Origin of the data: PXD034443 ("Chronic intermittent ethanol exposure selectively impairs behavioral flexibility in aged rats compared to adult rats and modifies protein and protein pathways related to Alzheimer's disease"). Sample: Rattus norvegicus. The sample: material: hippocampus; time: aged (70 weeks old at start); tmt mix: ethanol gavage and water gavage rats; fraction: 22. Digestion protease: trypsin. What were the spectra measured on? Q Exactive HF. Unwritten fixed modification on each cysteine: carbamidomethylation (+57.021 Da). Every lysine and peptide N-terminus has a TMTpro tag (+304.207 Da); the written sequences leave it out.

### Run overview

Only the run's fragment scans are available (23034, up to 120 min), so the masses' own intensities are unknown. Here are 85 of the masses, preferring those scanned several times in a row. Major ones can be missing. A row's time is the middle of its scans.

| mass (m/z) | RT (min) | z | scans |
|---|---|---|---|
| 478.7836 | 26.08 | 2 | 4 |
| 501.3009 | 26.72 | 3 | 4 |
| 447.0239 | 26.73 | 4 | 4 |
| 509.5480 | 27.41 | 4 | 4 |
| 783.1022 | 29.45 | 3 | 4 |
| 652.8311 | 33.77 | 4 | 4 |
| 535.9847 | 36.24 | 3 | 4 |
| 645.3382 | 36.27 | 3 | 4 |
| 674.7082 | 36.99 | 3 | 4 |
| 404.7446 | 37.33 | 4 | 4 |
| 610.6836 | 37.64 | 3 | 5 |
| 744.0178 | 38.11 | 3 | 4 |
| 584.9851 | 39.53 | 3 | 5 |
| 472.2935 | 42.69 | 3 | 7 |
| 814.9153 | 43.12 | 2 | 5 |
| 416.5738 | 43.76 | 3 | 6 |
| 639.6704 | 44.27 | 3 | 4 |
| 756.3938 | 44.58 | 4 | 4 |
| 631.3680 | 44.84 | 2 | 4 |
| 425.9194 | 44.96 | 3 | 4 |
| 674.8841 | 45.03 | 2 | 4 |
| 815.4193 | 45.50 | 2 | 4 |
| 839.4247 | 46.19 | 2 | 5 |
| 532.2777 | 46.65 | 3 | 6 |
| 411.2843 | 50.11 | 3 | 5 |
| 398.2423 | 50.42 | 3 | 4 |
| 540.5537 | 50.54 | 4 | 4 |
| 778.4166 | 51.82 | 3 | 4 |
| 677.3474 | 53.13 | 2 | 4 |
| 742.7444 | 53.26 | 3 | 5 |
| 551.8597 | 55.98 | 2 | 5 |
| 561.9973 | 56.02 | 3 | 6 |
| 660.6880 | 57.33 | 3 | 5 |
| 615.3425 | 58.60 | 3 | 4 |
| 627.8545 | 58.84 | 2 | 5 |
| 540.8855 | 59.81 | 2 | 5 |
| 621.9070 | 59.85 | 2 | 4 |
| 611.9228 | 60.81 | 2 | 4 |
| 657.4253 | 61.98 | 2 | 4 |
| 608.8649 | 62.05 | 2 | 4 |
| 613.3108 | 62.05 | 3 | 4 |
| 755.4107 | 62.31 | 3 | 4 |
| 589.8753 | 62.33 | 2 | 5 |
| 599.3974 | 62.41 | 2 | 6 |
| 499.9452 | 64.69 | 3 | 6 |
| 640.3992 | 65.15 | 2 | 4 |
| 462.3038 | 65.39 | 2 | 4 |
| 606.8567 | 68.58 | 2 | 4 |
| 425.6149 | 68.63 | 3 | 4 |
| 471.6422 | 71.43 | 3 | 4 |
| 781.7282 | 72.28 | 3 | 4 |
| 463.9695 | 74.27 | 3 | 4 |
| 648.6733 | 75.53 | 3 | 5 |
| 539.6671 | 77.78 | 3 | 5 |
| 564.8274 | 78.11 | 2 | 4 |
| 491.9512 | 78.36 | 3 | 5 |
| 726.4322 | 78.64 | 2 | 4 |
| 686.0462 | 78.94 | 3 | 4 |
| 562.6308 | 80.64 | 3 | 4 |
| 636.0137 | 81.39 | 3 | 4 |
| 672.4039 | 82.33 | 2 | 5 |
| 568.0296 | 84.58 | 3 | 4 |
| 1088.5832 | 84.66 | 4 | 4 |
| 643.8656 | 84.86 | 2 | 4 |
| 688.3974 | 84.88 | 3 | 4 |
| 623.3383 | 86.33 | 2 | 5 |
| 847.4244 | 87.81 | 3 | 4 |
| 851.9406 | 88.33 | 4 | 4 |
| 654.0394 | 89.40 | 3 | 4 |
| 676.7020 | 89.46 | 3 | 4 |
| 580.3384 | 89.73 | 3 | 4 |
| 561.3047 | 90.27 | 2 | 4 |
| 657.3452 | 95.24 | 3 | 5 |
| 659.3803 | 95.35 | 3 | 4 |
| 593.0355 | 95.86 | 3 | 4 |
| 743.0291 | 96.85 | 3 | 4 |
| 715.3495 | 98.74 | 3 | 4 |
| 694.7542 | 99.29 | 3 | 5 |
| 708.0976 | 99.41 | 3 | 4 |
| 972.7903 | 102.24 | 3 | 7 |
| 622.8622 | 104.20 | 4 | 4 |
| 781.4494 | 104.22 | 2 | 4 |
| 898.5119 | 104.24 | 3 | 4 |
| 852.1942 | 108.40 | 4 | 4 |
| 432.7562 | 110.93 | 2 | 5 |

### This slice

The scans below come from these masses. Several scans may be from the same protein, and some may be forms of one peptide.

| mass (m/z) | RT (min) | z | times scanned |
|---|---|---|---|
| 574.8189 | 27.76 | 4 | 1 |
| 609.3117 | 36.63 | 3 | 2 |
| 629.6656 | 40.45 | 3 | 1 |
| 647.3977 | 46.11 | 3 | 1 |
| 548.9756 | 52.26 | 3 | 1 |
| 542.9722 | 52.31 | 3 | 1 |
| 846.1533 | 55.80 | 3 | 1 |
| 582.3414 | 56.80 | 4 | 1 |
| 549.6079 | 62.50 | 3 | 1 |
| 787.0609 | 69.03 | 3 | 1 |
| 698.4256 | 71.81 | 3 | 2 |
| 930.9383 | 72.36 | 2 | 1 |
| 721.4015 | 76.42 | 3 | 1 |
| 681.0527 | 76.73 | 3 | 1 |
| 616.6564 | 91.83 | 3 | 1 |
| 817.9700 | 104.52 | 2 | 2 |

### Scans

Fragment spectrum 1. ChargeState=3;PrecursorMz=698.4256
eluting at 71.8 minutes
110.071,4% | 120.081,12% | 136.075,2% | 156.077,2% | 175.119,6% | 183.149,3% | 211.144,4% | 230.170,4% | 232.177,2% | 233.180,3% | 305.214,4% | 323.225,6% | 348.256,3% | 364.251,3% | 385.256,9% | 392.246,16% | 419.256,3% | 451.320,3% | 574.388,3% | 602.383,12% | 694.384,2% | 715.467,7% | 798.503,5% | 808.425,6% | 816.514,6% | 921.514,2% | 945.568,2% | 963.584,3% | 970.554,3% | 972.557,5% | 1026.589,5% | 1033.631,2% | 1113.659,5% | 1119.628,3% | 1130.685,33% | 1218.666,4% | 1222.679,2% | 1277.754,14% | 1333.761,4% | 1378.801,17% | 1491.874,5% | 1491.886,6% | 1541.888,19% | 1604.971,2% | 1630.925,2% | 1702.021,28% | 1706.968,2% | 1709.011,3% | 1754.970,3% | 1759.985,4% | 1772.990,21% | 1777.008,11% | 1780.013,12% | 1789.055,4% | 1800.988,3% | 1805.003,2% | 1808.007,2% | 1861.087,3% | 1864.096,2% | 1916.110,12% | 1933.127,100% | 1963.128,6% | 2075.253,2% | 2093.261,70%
Rank 1: SPLLTFPSKEPLR
Estimated confidence: 0.99
Identified fragments: immonium F at 120.081, y(1) at 175.119, tag ion at 305.214, a(1) at 364.251, y(3) at 385.256, b(1) at 392.246, a(3) at 574.388, b(3) at 602.383, b(4) at 715.467, b(5)-H2O at 798.503, b(5) at 816.514, b(6)-H2O at 945.568, b(6) at 963.584, y(6) at 1033.631, y(7)-NH3 at 1113.659, y(7) at 1130.685, y(8) at 1277.754, y(9) at 1378.801, y(10) at 1491.886, y(11) at 1604.971, y(12) at 1702.021, b(10) at 1709.011, p at 2093.261

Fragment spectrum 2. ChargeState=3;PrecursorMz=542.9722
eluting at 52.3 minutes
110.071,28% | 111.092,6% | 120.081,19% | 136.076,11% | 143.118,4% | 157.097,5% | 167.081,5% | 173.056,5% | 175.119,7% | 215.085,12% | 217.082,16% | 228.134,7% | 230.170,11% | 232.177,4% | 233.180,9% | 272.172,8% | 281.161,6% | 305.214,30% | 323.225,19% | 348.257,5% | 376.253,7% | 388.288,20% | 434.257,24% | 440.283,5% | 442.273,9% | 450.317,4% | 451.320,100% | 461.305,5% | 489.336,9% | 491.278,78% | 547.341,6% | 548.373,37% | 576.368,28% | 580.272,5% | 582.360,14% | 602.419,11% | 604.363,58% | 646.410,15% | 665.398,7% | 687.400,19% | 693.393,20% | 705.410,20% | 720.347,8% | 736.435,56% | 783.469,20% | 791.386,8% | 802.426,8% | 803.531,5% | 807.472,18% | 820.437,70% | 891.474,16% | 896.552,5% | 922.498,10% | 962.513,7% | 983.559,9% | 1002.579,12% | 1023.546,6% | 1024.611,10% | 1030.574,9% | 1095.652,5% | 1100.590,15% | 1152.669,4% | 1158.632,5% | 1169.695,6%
Rank 1: EGITDAAT(-h2o)MK
Estimated confidence: 0.90
Identified fragments: int. T(-h2o)M at 215.085, int. TD at 217.082, tag ion at 305.214, b(1) at 434.257, y(1) at 451.320, b(2) at 491.278, a(3) at 576.368, y(2) at 582.360, b(3) at 604.363, y(3) at 665.398, b(4)-H2O at 687.400, b(4) at 705.410, y(4) at 736.435, b(5)-H2O at 802.426, y(5) at 807.472, b(5) at 820.437, b(6) at 891.474, y(6) at 922.498, b(7) at 962.513, y(7) at 1023.546

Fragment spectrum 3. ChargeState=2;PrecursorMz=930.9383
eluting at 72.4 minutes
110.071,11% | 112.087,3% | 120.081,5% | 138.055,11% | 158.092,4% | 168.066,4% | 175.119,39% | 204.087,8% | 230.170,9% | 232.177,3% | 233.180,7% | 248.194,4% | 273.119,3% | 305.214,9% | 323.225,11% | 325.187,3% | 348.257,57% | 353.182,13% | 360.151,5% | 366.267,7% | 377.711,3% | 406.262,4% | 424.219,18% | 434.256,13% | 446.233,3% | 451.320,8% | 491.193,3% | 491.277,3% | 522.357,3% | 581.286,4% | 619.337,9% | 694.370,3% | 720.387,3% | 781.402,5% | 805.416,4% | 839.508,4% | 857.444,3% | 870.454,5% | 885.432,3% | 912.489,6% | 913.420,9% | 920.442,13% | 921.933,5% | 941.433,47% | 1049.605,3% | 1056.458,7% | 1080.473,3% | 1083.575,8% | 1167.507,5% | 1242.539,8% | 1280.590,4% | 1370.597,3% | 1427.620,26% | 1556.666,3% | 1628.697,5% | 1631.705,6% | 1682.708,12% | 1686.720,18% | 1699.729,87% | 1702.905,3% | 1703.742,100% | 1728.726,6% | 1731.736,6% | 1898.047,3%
Rank 1: EGQWDCSLCFVR
Estimated confidence: 0.99
Identified fragments: immonium R-NH3 at 112.087, immonium F at 120.081, y(1)-NH3 at 158.092, y(1) at 175.119, tag ion at 305.214, a(1) at 406.262, b(1) at 434.256, b(2) at 491.277, y(4) at 581.286, b(3) at 619.337, y(5) at 694.370, y(6) at 781.402, b(4) at 805.416, b(5) at 920.442, p-H2O^2 at 921.933, y(7) at 941.433, y(8) at 1056.458, b(6) at 1080.473, b(7) at 1167.507, y(9) at 1242.539, b(8) at 1280.590, y(10) at 1370.597, y(11) at 1427.620

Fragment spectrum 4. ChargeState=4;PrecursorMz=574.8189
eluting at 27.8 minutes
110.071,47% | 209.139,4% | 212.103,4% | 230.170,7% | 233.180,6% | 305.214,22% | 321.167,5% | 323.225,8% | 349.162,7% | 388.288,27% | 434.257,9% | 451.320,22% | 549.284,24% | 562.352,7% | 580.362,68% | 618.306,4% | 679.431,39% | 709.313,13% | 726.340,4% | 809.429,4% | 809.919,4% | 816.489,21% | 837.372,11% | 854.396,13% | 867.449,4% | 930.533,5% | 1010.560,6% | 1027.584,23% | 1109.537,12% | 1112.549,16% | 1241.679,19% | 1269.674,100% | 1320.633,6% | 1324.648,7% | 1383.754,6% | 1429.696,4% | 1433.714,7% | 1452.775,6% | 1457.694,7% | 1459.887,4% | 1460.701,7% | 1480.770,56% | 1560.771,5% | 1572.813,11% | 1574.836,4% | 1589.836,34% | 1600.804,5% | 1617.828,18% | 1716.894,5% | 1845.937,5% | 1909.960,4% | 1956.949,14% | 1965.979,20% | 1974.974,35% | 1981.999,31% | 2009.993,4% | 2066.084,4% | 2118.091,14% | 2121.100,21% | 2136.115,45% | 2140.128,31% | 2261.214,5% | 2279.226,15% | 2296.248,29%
Rank 1: EDCQKPNHVEK
Estimated confidence: 0.99
Identified fragments: immonium H at 110.071, int. PN at 212.103, tag ion at 305.214, int. PNH at 349.162, b(1) at 434.257, y(1) at 451.320, b(2) at 549.284, y(2)-H2O at 562.352, y(2) at 580.362, y(3) at 679.431, b(3) at 709.313, y(4) at 816.489, b(4) at 837.372, y(5) at 930.533, y(6)-NH3 at 1010.560, y(6) at 1027.584, a(5) at 1241.679, b(5) at 1269.674, a(7) at 1452.775, y(7) at 1459.887, b(7) at 1480.770, a(8) at 1589.836, b(8)-NH3 at 1600.804, b(8) at 1617.828, b(9) at 1716.894, b(10) at 1845.937, p at 2296.248

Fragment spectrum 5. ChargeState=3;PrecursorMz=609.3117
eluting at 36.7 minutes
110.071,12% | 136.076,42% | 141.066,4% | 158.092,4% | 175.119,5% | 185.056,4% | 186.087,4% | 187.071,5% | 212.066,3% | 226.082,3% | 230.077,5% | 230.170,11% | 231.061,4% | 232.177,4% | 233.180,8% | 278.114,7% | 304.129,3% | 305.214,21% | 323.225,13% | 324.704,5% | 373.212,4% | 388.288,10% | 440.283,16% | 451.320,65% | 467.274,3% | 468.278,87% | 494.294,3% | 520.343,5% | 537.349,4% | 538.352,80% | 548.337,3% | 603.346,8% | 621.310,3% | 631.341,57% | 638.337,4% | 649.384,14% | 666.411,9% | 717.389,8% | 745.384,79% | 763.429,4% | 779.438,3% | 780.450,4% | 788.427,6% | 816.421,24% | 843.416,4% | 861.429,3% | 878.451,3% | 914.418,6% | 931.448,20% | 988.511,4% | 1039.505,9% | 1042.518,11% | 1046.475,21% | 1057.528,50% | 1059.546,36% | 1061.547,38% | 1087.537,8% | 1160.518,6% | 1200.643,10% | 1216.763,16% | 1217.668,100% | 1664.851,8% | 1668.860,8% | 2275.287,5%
Rank 1: YYNADDNQSK
Estimated confidence: 0.99
Identified fragments: immonium Y at 136.076, int. NA-CO at 158.092, int. NA at 186.087, int. AD at 187.071, int. DN at 230.077, int. DD at 231.061, int. YN at 278.114, tag ion at 305.214, y(3)-H2O^2 at 324.704, a(1) at 440.283, y(1) at 451.320, b(1) at 468.278, y(2)-H2O at 520.343, y(2) at 538.352, a(2) at 603.346, b(2) at 631.341, y(3)-NH3 at 649.384, y(3) at 666.411, a(3) at 717.389, b(3) at 745.384, y(4)-NH3 at 763.429, y(4) at 780.450, a(4) at 788.427, b(4) at 816.421, y(5)-NH3 at 878.451, b(5)-NH3 at 914.418, b(5) at 931.448, b(6) at 1046.475, b(7) at 1160.518

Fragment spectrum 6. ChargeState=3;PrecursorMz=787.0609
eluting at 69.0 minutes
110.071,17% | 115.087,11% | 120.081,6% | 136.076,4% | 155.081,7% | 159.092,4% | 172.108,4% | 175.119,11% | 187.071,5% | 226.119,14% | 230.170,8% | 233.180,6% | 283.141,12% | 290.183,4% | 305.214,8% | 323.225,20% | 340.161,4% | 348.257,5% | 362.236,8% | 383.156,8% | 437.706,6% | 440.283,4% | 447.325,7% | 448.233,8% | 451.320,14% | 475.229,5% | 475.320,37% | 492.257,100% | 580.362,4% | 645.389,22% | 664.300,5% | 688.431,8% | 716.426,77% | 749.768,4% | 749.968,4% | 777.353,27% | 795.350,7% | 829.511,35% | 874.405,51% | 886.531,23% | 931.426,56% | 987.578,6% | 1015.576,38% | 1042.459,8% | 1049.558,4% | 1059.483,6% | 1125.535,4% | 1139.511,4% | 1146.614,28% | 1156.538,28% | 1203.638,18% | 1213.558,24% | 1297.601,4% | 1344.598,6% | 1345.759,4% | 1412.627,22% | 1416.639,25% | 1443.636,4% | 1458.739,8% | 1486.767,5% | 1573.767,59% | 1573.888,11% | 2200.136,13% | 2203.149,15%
Rank 1: GLP(ox)GALGEMGPQGPP(ox)GDP(ox)GFR
Estimated confidence: 0.75
Also possible: something else (prob. 0.25)
Identified fragments: immonium F at 120.081, int. GP at 155.081, y(1) at 175.119, int. GE at 187.071, int. PQ at 226.119, int. GPQ at 283.141, tag ion at 305.214, int. GPQG at 340.161, b(1) at 362.236, int. PP(ox)GD at 383.156, y(8)^2 at 437.706, a(2) at 447.325, y(4)-NH3 at 475.229, b(2) at 475.320, y(4) at 492.257, b(4) at 645.389, y(6) at 664.300, a(5) at 688.431, b(5) at 716.426, y(7) at 777.353, b(6) at 829.511, y(8) at 874.405, b(7) at 886.531, y(9) at 931.426, a(8) at 987.578, b(8) at 1015.576, y(10)-NH3 at 1042.459, y(10) at 1059.483, y(11)-NH3 at 1139.511, b(9) at 1146.614, y(11) at 1156.538, b(10) at 1203.638, y(12) at 1213.558, y(13) at 1344.598

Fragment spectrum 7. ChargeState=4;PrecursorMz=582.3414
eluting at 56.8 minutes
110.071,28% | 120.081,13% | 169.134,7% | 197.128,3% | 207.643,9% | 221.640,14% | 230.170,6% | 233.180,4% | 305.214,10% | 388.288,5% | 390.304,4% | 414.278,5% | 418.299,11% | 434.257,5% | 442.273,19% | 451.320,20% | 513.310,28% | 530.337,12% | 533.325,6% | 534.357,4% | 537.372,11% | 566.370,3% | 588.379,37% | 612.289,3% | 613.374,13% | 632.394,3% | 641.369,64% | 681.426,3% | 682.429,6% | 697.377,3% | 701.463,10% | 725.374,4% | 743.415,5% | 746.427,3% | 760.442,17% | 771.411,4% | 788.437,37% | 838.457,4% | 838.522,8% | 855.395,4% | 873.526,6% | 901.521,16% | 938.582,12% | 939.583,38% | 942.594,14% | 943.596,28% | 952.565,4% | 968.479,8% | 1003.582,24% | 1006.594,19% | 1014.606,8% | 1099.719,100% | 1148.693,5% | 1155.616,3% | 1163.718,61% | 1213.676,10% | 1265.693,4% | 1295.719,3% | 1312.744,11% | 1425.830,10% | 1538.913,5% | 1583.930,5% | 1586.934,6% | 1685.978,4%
Rank 1: HAQFLLVNFNHIHK
Estimated confidence: 0.99
Identified fragments: immonium H at 110.071, immonium F at 120.081, b(1)^2 at 221.640, tag ion at 305.214, a(1) at 414.278, b(1) at 442.273, y(1) at 451.320, b(2) at 513.310, y(2) at 588.379, a(3) at 613.374, b(3) at 641.369, y(3) at 701.463, a(4) at 760.442, b(4)-NH3 at 771.411, b(4) at 788.437, y(4) at 838.522, a(5) at 873.526, b(5) at 901.521, y(5) at 952.565, b(6) at 1014.606, y(7) at 1213.676, y(8)-NH3 at 1295.719, y(8) at 1312.744, y(9) at 1425.830, y(10) at 1538.913, y(11) at 1685.978

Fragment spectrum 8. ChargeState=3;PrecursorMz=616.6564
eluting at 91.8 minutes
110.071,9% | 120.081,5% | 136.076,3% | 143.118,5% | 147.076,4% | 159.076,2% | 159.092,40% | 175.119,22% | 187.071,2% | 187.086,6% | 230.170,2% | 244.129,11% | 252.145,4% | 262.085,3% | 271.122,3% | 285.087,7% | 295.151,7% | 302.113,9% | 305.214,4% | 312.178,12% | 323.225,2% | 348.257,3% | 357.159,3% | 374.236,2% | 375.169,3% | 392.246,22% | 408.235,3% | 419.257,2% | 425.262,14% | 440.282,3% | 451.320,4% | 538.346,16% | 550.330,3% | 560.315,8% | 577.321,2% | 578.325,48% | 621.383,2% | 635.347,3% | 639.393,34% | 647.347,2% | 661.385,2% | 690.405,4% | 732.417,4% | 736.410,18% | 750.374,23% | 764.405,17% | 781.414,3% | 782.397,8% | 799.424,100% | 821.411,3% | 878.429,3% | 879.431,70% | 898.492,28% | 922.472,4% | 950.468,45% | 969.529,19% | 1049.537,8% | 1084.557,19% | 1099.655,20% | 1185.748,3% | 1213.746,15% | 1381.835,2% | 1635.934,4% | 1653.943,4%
Rank 1: SWWDAVCTLIHR
Estimated confidence: 0.99
Identified fragments: immonium H at 110.071, int. DA-CO at 159.076, immonium W at 159.092, y(1) at 175.119, int. DA at 187.071, int. CT at 262.085, y(2)-NH3 at 295.151, int. WD at 302.113, tag ion at 305.214, y(2) at 312.178, int. CTL-H2O at 357.159, int. CTL at 375.169, b(1) at 392.246, y(3)-NH3 at 408.235, y(3) at 425.262, y(4) at 538.346, a(2) at 550.330, b(2)-H2O at 560.315, b(2) at 578.325, y(5)-H2O at 621.383, y(5) at 639.393, a(3) at 736.410, b(3) at 764.405, y(6)-H2O at 781.414, y(6)-NH3 at 782.397, y(6) at 799.424, b(4) at 879.431, y(7) at 898.492, a(5) at 922.472, b(5) at 950.468, y(8) at 969.529, b(6) at 1049.537, y(9) at 1084.557

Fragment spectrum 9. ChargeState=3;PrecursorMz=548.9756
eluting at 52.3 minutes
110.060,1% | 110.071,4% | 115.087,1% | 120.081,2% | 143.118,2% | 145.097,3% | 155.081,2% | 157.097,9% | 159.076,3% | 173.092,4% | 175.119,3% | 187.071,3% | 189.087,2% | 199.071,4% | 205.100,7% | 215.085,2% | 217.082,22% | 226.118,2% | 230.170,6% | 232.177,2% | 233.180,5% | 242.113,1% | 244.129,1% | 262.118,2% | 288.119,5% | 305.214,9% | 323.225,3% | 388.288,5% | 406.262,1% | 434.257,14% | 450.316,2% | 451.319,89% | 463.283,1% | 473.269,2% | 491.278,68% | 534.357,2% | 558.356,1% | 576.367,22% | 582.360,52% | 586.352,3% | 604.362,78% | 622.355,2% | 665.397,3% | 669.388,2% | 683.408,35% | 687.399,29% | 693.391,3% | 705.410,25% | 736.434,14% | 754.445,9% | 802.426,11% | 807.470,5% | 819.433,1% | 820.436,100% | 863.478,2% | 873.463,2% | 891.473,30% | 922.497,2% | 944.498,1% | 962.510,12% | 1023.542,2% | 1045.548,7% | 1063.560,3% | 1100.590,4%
Relative to scan 2, the neutral mass is about 18.01 Da heavier. Shared peaks include that scan's b(2), b(3), b(4), b(5), b(6), b(7), y(1) and y(2). Moved by the same mass: scan 2's y(3) to 683.408, y(4) to 754.445.
Rank 1: EGITDAATMK
Estimated confidence: 0.99
Identified fragments: int. AT-CO at 145.097, int. AT-H2O at 155.081, int. DA-CO at 159.076, int. AT at 173.092, int. DA at 187.071, int. TD-CO at 189.087, int. TD-H2O at 199.071, int. TD at 217.082, int. AAT-H2O at 226.118, int. AAT at 244.129, int. TDA at 288.119, tag ion at 305.214, a(1) at 406.262, b(1) at 434.257, y(1) at 451.319, a(2) at 463.283, b(2)-H2O at 473.269, b(2) at 491.278, a(3) at 576.367, y(2) at 582.360, b(3)-H2O at 586.352, b(3) at 604.362, y(3)-H2O at 665.397, y(3) at 683.408, b(4)-H2O at 687.399, b(4) at 705.410, y(4)-H2O at 736.434, y(4) at 754.445, b(5)-H2O at 802.426, y(5)-H2O at 807.470, b(5) at 820.436, a(6) at 863.478, b(6)-H2O at 873.463, b(6) at 891.473, y(6)-H2O at 922.497, b(7)-H2O at 944.498, b(7) at 962.510, y(7)-H2O at 1023.542, b(8)-H2O at 1045.548, b(8) at 1063.560

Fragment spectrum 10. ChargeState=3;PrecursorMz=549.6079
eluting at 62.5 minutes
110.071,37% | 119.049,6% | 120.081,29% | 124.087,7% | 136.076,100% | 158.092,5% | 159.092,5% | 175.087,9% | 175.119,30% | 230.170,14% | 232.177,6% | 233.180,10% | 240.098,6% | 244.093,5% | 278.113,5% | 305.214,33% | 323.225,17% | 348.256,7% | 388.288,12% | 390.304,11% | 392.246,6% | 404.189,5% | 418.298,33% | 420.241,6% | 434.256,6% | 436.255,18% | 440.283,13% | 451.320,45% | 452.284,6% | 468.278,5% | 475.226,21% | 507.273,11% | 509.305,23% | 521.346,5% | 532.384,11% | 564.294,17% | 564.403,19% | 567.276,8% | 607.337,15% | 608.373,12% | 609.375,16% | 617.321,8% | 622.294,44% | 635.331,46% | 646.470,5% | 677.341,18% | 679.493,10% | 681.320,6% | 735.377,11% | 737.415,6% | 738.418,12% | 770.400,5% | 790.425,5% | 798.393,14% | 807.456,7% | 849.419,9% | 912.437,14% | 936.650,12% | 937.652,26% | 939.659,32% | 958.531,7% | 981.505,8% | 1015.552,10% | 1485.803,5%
Rank 1: SN(deam)GAYNIFANDR
Estimated confidence: 0.99
Identified fragments: immonium F at 120.081, immonium Y at 136.076, y(1)-NH3 at 158.092, y(1) at 175.119, int. N(deam)GA at 244.093, tag ion at 305.214, b(1) at 392.246, y(3) at 404.189, y(4) at 475.226, b(2) at 507.273, b(3) at 564.294, a(4) at 607.337, b(4)-H2O at 617.321, y(5) at 622.294, b(4) at 635.331, y(6) at 735.377, a(5) at 770.400, b(5) at 798.393, y(7) at 849.419, b(6) at 912.437

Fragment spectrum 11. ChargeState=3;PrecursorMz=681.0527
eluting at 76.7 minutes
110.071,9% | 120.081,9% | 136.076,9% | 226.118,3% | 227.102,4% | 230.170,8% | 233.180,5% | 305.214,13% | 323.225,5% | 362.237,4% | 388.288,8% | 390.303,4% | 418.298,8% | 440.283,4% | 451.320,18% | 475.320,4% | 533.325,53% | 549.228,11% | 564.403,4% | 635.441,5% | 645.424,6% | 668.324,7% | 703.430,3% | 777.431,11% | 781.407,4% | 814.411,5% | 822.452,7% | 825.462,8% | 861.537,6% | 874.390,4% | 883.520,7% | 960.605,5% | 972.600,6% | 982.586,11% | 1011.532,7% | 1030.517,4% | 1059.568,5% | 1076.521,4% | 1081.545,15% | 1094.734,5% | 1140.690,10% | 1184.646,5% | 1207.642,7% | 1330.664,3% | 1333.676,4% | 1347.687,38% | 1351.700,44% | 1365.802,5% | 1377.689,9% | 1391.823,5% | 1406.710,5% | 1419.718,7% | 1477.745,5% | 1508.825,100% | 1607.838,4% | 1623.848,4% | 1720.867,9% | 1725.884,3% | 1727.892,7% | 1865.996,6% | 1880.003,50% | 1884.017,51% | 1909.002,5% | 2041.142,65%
Rank 1: LDPGAVSDVPEAIK, carrying a sodium ion in place of a proton (+21.982 Da) at an undetermined site
Estimated confidence: 0.90
Identified fragments: int. PGA at 226.118, tag ion at 305.214, a(1) at 390.303, b(1) at 418.298, y(1) at 451.320, b(2) at 533.325, int. PGAVSD(na) at 549.228, y(2) at 564.403, y(3) at 635.441, y(5) at 861.537, y(6) at 960.605, b(8) at 1081.545, y(8) at 1184.646, b(11) at 1406.710, b(12) at 1477.745, y(12) at 1508.825, y(13) at 1623.848, p at 2041.142

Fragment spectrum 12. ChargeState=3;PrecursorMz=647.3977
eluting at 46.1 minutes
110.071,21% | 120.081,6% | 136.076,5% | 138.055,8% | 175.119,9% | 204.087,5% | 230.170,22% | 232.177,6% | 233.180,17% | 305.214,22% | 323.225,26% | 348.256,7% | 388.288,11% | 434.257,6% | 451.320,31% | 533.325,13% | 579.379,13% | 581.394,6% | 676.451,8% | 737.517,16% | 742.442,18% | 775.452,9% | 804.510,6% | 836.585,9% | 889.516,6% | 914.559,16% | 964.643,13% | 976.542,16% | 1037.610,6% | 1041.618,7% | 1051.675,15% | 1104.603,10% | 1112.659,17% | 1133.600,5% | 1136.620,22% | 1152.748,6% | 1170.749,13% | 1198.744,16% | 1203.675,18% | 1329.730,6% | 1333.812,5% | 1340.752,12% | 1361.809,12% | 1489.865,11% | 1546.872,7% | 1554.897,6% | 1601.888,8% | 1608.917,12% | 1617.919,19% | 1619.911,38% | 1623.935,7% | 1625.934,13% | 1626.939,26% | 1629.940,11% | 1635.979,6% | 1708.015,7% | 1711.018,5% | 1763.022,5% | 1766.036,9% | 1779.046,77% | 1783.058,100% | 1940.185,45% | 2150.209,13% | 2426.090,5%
Rank 1: KVQSFYQK
Estimated confidence: 0.99
Identified fragments: immonium F at 120.081, immonium Y at 136.076, tag ion at 305.214, y(1) at 451.320, y(2) at 579.379, b(1) at 737.517, y(3) at 742.442, b(2) at 836.585, y(4) at 889.516, b(3) at 964.643, y(5) at 976.542, b(4) at 1051.675, y(6) at 1104.603, a(5) at 1170.749, b(5) at 1198.744, y(7) at 1203.675, a(6) at 1333.812, b(6) at 1361.809, b(7) at 1489.865, p at 1940.185

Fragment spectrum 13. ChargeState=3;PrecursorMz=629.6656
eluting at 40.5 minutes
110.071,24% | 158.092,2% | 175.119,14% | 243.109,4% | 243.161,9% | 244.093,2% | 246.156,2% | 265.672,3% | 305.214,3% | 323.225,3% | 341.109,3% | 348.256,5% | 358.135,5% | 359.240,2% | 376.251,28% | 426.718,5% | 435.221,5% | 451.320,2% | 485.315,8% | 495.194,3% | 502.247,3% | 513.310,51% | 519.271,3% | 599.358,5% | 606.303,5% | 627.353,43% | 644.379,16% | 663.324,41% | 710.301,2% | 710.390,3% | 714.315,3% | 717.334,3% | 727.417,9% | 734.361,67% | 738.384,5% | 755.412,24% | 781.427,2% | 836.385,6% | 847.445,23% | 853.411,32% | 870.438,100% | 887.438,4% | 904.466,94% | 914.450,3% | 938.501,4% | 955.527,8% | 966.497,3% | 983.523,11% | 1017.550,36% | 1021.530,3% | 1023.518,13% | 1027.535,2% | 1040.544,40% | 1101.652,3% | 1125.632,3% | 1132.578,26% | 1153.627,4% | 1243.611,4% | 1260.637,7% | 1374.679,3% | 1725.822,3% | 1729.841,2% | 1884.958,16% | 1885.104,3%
Rank 1: AHNQDLGLAGSCLAR
Estimated confidence: 0.99
Identified fragments: immonium H at 110.071, y(1)-NH3 at 158.092, y(1) at 175.119, int. NQ at 243.109, int. QD at 244.093, y(2) at 246.156, tag ion at 305.214, a(1) at 348.256, int. NQD at 358.135, y(3) at 359.240, b(1) at 376.251, b(5)-H2O^2 at 426.718, a(2) at 485.315, int. HNQD at 495.194, y(4)-NH3 at 502.247, b(2) at 513.310, y(4) at 519.271, a(3) at 599.358, y(5) at 606.303, b(3) at 627.353, y(6) at 663.324, y(7)-NH3 at 717.334, a(4) at 727.417, y(7) at 734.361, b(4)-NH3 at 738.384, b(4) at 755.412, y(8) at 847.445, b(5)-NH3 at 853.411, b(5) at 870.438, y(9)-NH3 at 887.438, y(9) at 904.466, a(6) at 955.527, b(6)-NH3 at 966.497, b(6) at 983.523, y(10) at 1017.550, b(7)-NH3 at 1023.518, b(7) at 1040.544, a(8) at 1125.632, y(11) at 1132.578, b(8) at 1153.627, y(12)-NH3 at 1243.611, y(12) at 1260.637, y(13) at 1374.679

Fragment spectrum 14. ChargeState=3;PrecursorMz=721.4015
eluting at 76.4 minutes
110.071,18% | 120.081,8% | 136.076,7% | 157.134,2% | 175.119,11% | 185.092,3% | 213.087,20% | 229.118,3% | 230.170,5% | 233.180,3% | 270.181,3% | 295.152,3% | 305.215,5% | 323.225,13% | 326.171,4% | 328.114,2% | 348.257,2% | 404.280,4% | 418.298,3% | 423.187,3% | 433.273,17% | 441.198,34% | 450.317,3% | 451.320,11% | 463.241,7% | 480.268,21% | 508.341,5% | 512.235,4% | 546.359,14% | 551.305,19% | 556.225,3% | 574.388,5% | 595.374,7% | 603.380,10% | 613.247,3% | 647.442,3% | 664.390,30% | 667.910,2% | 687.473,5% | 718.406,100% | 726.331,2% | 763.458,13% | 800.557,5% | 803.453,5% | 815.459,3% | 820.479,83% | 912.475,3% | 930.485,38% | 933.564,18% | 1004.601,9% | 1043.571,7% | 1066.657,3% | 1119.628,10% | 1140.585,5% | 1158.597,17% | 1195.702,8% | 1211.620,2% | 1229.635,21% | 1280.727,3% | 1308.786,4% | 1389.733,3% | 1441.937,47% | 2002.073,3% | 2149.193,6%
Rank 1: QIGDPDLDAIGVLAPAHR
Estimated confidence: 0.99
Identified fragments: immonium H at 110.071, y(1) at 175.119, int. DP-CO at 185.092, int. DP at 213.087, int. DL at 229.118, int. IGV at 270.181, y(2)-NH3 at 295.152, tag ion at 305.215, int. PDL at 326.171, int. DPD at 328.114, b(1) at 433.273, int. DPDL at 441.198, y(4)-NH3 at 463.241, y(4) at 480.268, int. PDLDA at 512.235, b(2) at 546.359, y(5) at 551.305, b(3) at 603.380, y(6) at 664.390, b(4) at 718.406, y(7) at 763.458, y(8)-NH3 at 803.453, b(5) at 815.459, y(8) at 820.479, b(6)-H2O at 912.475, b(6) at 930.485, y(9) at 933.564, y(10) at 1004.601, b(7) at 1043.571, y(11) at 1119.628, b(8)-H2O at 1140.585, b(8) at 1158.597, b(9)-H2O at 1211.620, b(9) at 1229.635

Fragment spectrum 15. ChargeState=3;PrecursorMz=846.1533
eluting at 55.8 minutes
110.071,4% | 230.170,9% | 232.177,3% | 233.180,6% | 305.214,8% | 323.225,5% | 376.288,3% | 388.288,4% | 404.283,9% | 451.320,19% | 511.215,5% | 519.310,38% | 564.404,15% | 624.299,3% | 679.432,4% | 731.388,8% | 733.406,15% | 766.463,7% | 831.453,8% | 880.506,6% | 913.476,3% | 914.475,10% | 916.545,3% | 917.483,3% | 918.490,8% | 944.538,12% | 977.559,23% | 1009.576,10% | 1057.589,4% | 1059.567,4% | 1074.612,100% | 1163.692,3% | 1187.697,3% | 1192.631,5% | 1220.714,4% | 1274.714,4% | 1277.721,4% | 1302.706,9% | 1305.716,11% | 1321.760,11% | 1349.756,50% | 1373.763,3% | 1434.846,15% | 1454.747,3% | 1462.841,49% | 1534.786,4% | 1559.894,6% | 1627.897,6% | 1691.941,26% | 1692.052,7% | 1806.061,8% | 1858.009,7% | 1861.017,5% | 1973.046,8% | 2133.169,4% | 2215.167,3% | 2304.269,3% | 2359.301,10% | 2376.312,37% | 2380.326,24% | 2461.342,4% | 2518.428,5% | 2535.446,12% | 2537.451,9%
Rank 1: VDPDKGELPPNSDIK
Estimated confidence: 0.99
Identified fragments: tag ion at 305.214, a(1) at 376.288, b(1) at 404.283, y(1) at 451.320, int. PPNSD at 511.215, b(2) at 519.310, y(2) at 564.404, int. PPNSDI at 624.299, y(3) at 679.432, b(4) at 731.388, y(4) at 766.463, int. PDKGE at 831.453, y(5) at 880.506, int. PDKGEL at 944.538, y(6) at 977.559, y(13)^2 at 1009.576, y(7)-NH3 at 1057.589, y(7) at 1074.612, b(5) at 1163.692, y(8) at 1187.697, b(6) at 1220.714, a(7) at 1321.760, b(7) at 1349.756, y(10) at 1373.763, a(8) at 1434.846, b(8) at 1462.841, b(9) at 1559.894, y(11) at 1806.061, b(12) at 1858.009, b(13) at 1973.046, y(14) at 2133.169

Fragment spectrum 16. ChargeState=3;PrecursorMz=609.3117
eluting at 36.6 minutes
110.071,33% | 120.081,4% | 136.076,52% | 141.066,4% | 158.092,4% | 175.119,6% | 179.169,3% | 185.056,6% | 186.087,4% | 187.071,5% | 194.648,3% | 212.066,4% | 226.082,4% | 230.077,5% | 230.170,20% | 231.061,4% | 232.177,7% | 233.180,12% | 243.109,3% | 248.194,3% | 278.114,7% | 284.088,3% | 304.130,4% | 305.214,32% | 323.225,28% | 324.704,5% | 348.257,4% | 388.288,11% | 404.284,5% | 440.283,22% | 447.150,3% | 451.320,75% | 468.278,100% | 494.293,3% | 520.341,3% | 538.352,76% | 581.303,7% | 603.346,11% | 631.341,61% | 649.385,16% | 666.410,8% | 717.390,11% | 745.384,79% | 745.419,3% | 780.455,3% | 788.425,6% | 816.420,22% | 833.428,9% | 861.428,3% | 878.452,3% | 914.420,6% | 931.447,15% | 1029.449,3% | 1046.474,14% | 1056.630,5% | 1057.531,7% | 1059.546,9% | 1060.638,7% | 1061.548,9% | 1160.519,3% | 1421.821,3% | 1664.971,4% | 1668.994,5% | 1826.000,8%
Same precursor as scan 5 and at about the same time. Recurring here: scan 5's b(4), b(5), b(6), b(7), y(1), y(2), y(3) and y(4).
Rank 1: YYNADDNQSK
Estimated confidence: 0.99
Identified fragments: immonium Y at 136.076, int. NA-CO at 158.092, int. NA at 186.087, int. AD at 187.071, int. DN at 230.077, int. DD at 231.061, int. NQ at 243.109, int. YN at 278.114, tag ion at 305.214, y(3)-H2O^2 at 324.704, a(1) at 440.283, y(1) at 451.320, b(1) at 468.278, y(2)-H2O at 520.341, y(2) at 538.352, a(2) at 603.346, b(2) at 631.341, y(3)-NH3 at 649.385, y(3) at 666.410, a(3) at 717.390, b(3) at 745.384, y(4) at 780.455, a(4) at 788.425, b(4) at 816.420, y(5)-NH3 at 878.452, b(5)-NH3 at 914.420, b(5) at 931.447, b(6)-NH3 at 1029.449, b(6) at 1046.474, b(7) at 1160.519

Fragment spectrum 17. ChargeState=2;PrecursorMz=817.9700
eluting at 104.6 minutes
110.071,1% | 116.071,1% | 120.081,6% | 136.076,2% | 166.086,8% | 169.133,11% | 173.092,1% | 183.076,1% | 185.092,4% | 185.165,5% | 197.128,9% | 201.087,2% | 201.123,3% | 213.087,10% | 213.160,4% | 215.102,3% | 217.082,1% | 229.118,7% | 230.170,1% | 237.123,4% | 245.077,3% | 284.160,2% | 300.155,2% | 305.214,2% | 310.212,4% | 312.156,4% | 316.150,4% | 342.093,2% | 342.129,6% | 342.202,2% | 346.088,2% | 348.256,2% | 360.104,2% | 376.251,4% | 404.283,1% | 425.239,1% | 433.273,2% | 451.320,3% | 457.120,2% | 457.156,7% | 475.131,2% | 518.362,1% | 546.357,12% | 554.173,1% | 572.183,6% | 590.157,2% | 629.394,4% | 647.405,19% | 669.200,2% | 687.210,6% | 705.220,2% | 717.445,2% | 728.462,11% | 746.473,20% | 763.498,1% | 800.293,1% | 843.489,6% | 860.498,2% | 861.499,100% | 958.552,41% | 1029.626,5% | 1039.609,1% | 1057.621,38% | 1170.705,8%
Rank 1: AGLTVDPVIVEAF
Estimated confidence: 0.99
Identified fragments: immonium F at 120.081, y(1) at 166.086, int. PV-CO at 169.133, int. EA-CO at 173.092, int. EA-H2O at 183.076, int. DP-CO at 185.092, int. VI-CO at 185.165, int. PV at 197.128, int. EA at 201.087, int. TV at 201.123, int. DP at 213.087, int. VI at 213.160, int. VD at 215.102, int. VE at 229.118, y(2) at 237.123, int. VEA at 300.155, tag ion at 305.214, int. PVI at 310.212, int. VDP at 312.156, int. TVD at 316.150, int. IVE at 342.202, a(1) at 348.256, b(1) at 376.251, int. DPVI at 425.239, b(2) at 433.273, a(3) at 518.362, b(3) at 546.357, b(4)-H2O at 629.394, b(4) at 647.405, b(5)-H2O at 728.462, b(5) at 746.473, b(6)-H2O at 843.489, b(6) at 861.499, b(7) at 958.552, a(8) at 1029.626, b(8)-H2O at 1039.609, b(8) at 1057.621, b(9) at 1170.705

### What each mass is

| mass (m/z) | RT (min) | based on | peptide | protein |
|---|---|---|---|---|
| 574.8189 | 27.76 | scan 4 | EDCQKPNHVEK | Stn1 |
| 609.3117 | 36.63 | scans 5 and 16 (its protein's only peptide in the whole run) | YYNADDNQSK | Ncoa7 (rests on one peptide) |
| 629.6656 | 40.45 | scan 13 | AHNQDLGLAGSCLAR | Col4a2 |
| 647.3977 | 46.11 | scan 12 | KVQSFYQK | Stn1 |
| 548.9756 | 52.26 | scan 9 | EGITDAATMK | Akt3 |
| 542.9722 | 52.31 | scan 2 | EGITDAAT(-h2o)MK | Akt3 |
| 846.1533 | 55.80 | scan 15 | VDPDKGELPPNSDIK | Ranbp2 |
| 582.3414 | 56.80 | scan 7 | HAQFLLVNFNHIHK | Pi4ka |
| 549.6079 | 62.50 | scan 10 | SN(deam)GAYNIFANDR | Nid1 |
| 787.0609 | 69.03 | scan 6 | GLP(ox)GALGEMGPQGPP(ox)GDP(ox)GFR (uncertain) | Col4a2, if the peptide is right |
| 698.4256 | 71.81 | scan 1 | SPLLTFPSKEPLR | Pi4ka |
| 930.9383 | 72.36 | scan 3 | EGQWDCSLCFVR | Ranbp2 |
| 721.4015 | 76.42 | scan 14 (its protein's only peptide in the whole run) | QIGDPDLDAIGVLAPAHR | Samd5 (rests on one peptide) |
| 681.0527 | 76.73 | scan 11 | LDPGAVSDVPEAIK + a sodium ion in place of a proton (+21.982 Da) (site open) | Pi4ka |
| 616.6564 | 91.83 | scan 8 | SWWDAVCTLIHR | Ranbp2 |
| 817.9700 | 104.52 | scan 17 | AGLTVDPVIVEAF | Pi4ka |

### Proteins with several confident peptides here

- Scans 1, 7, 11 and 17: 4 peptides of Phosphatidylinositol 4-kinase alpha (Pi4ka, O08662). These scans cover residues 573-585, 824-836, 961-974 and 1572-1585 of its 2096 residues.
- Scans 3, 8 and 15: 3 peptides of E3 SUMO-protein ligase RanBP2 (Ranbp2, A0A8I5YC36). These scans cover residues 530-541, 1597-1608 and 2448-2462 of its 3114 residues.
- Scans 4 and 12: 2 peptides of CST complex subunit STN1 (Stn1, A0ABK0LU09). These scans cover residues 230-237 and 319-329 of its 386 residues.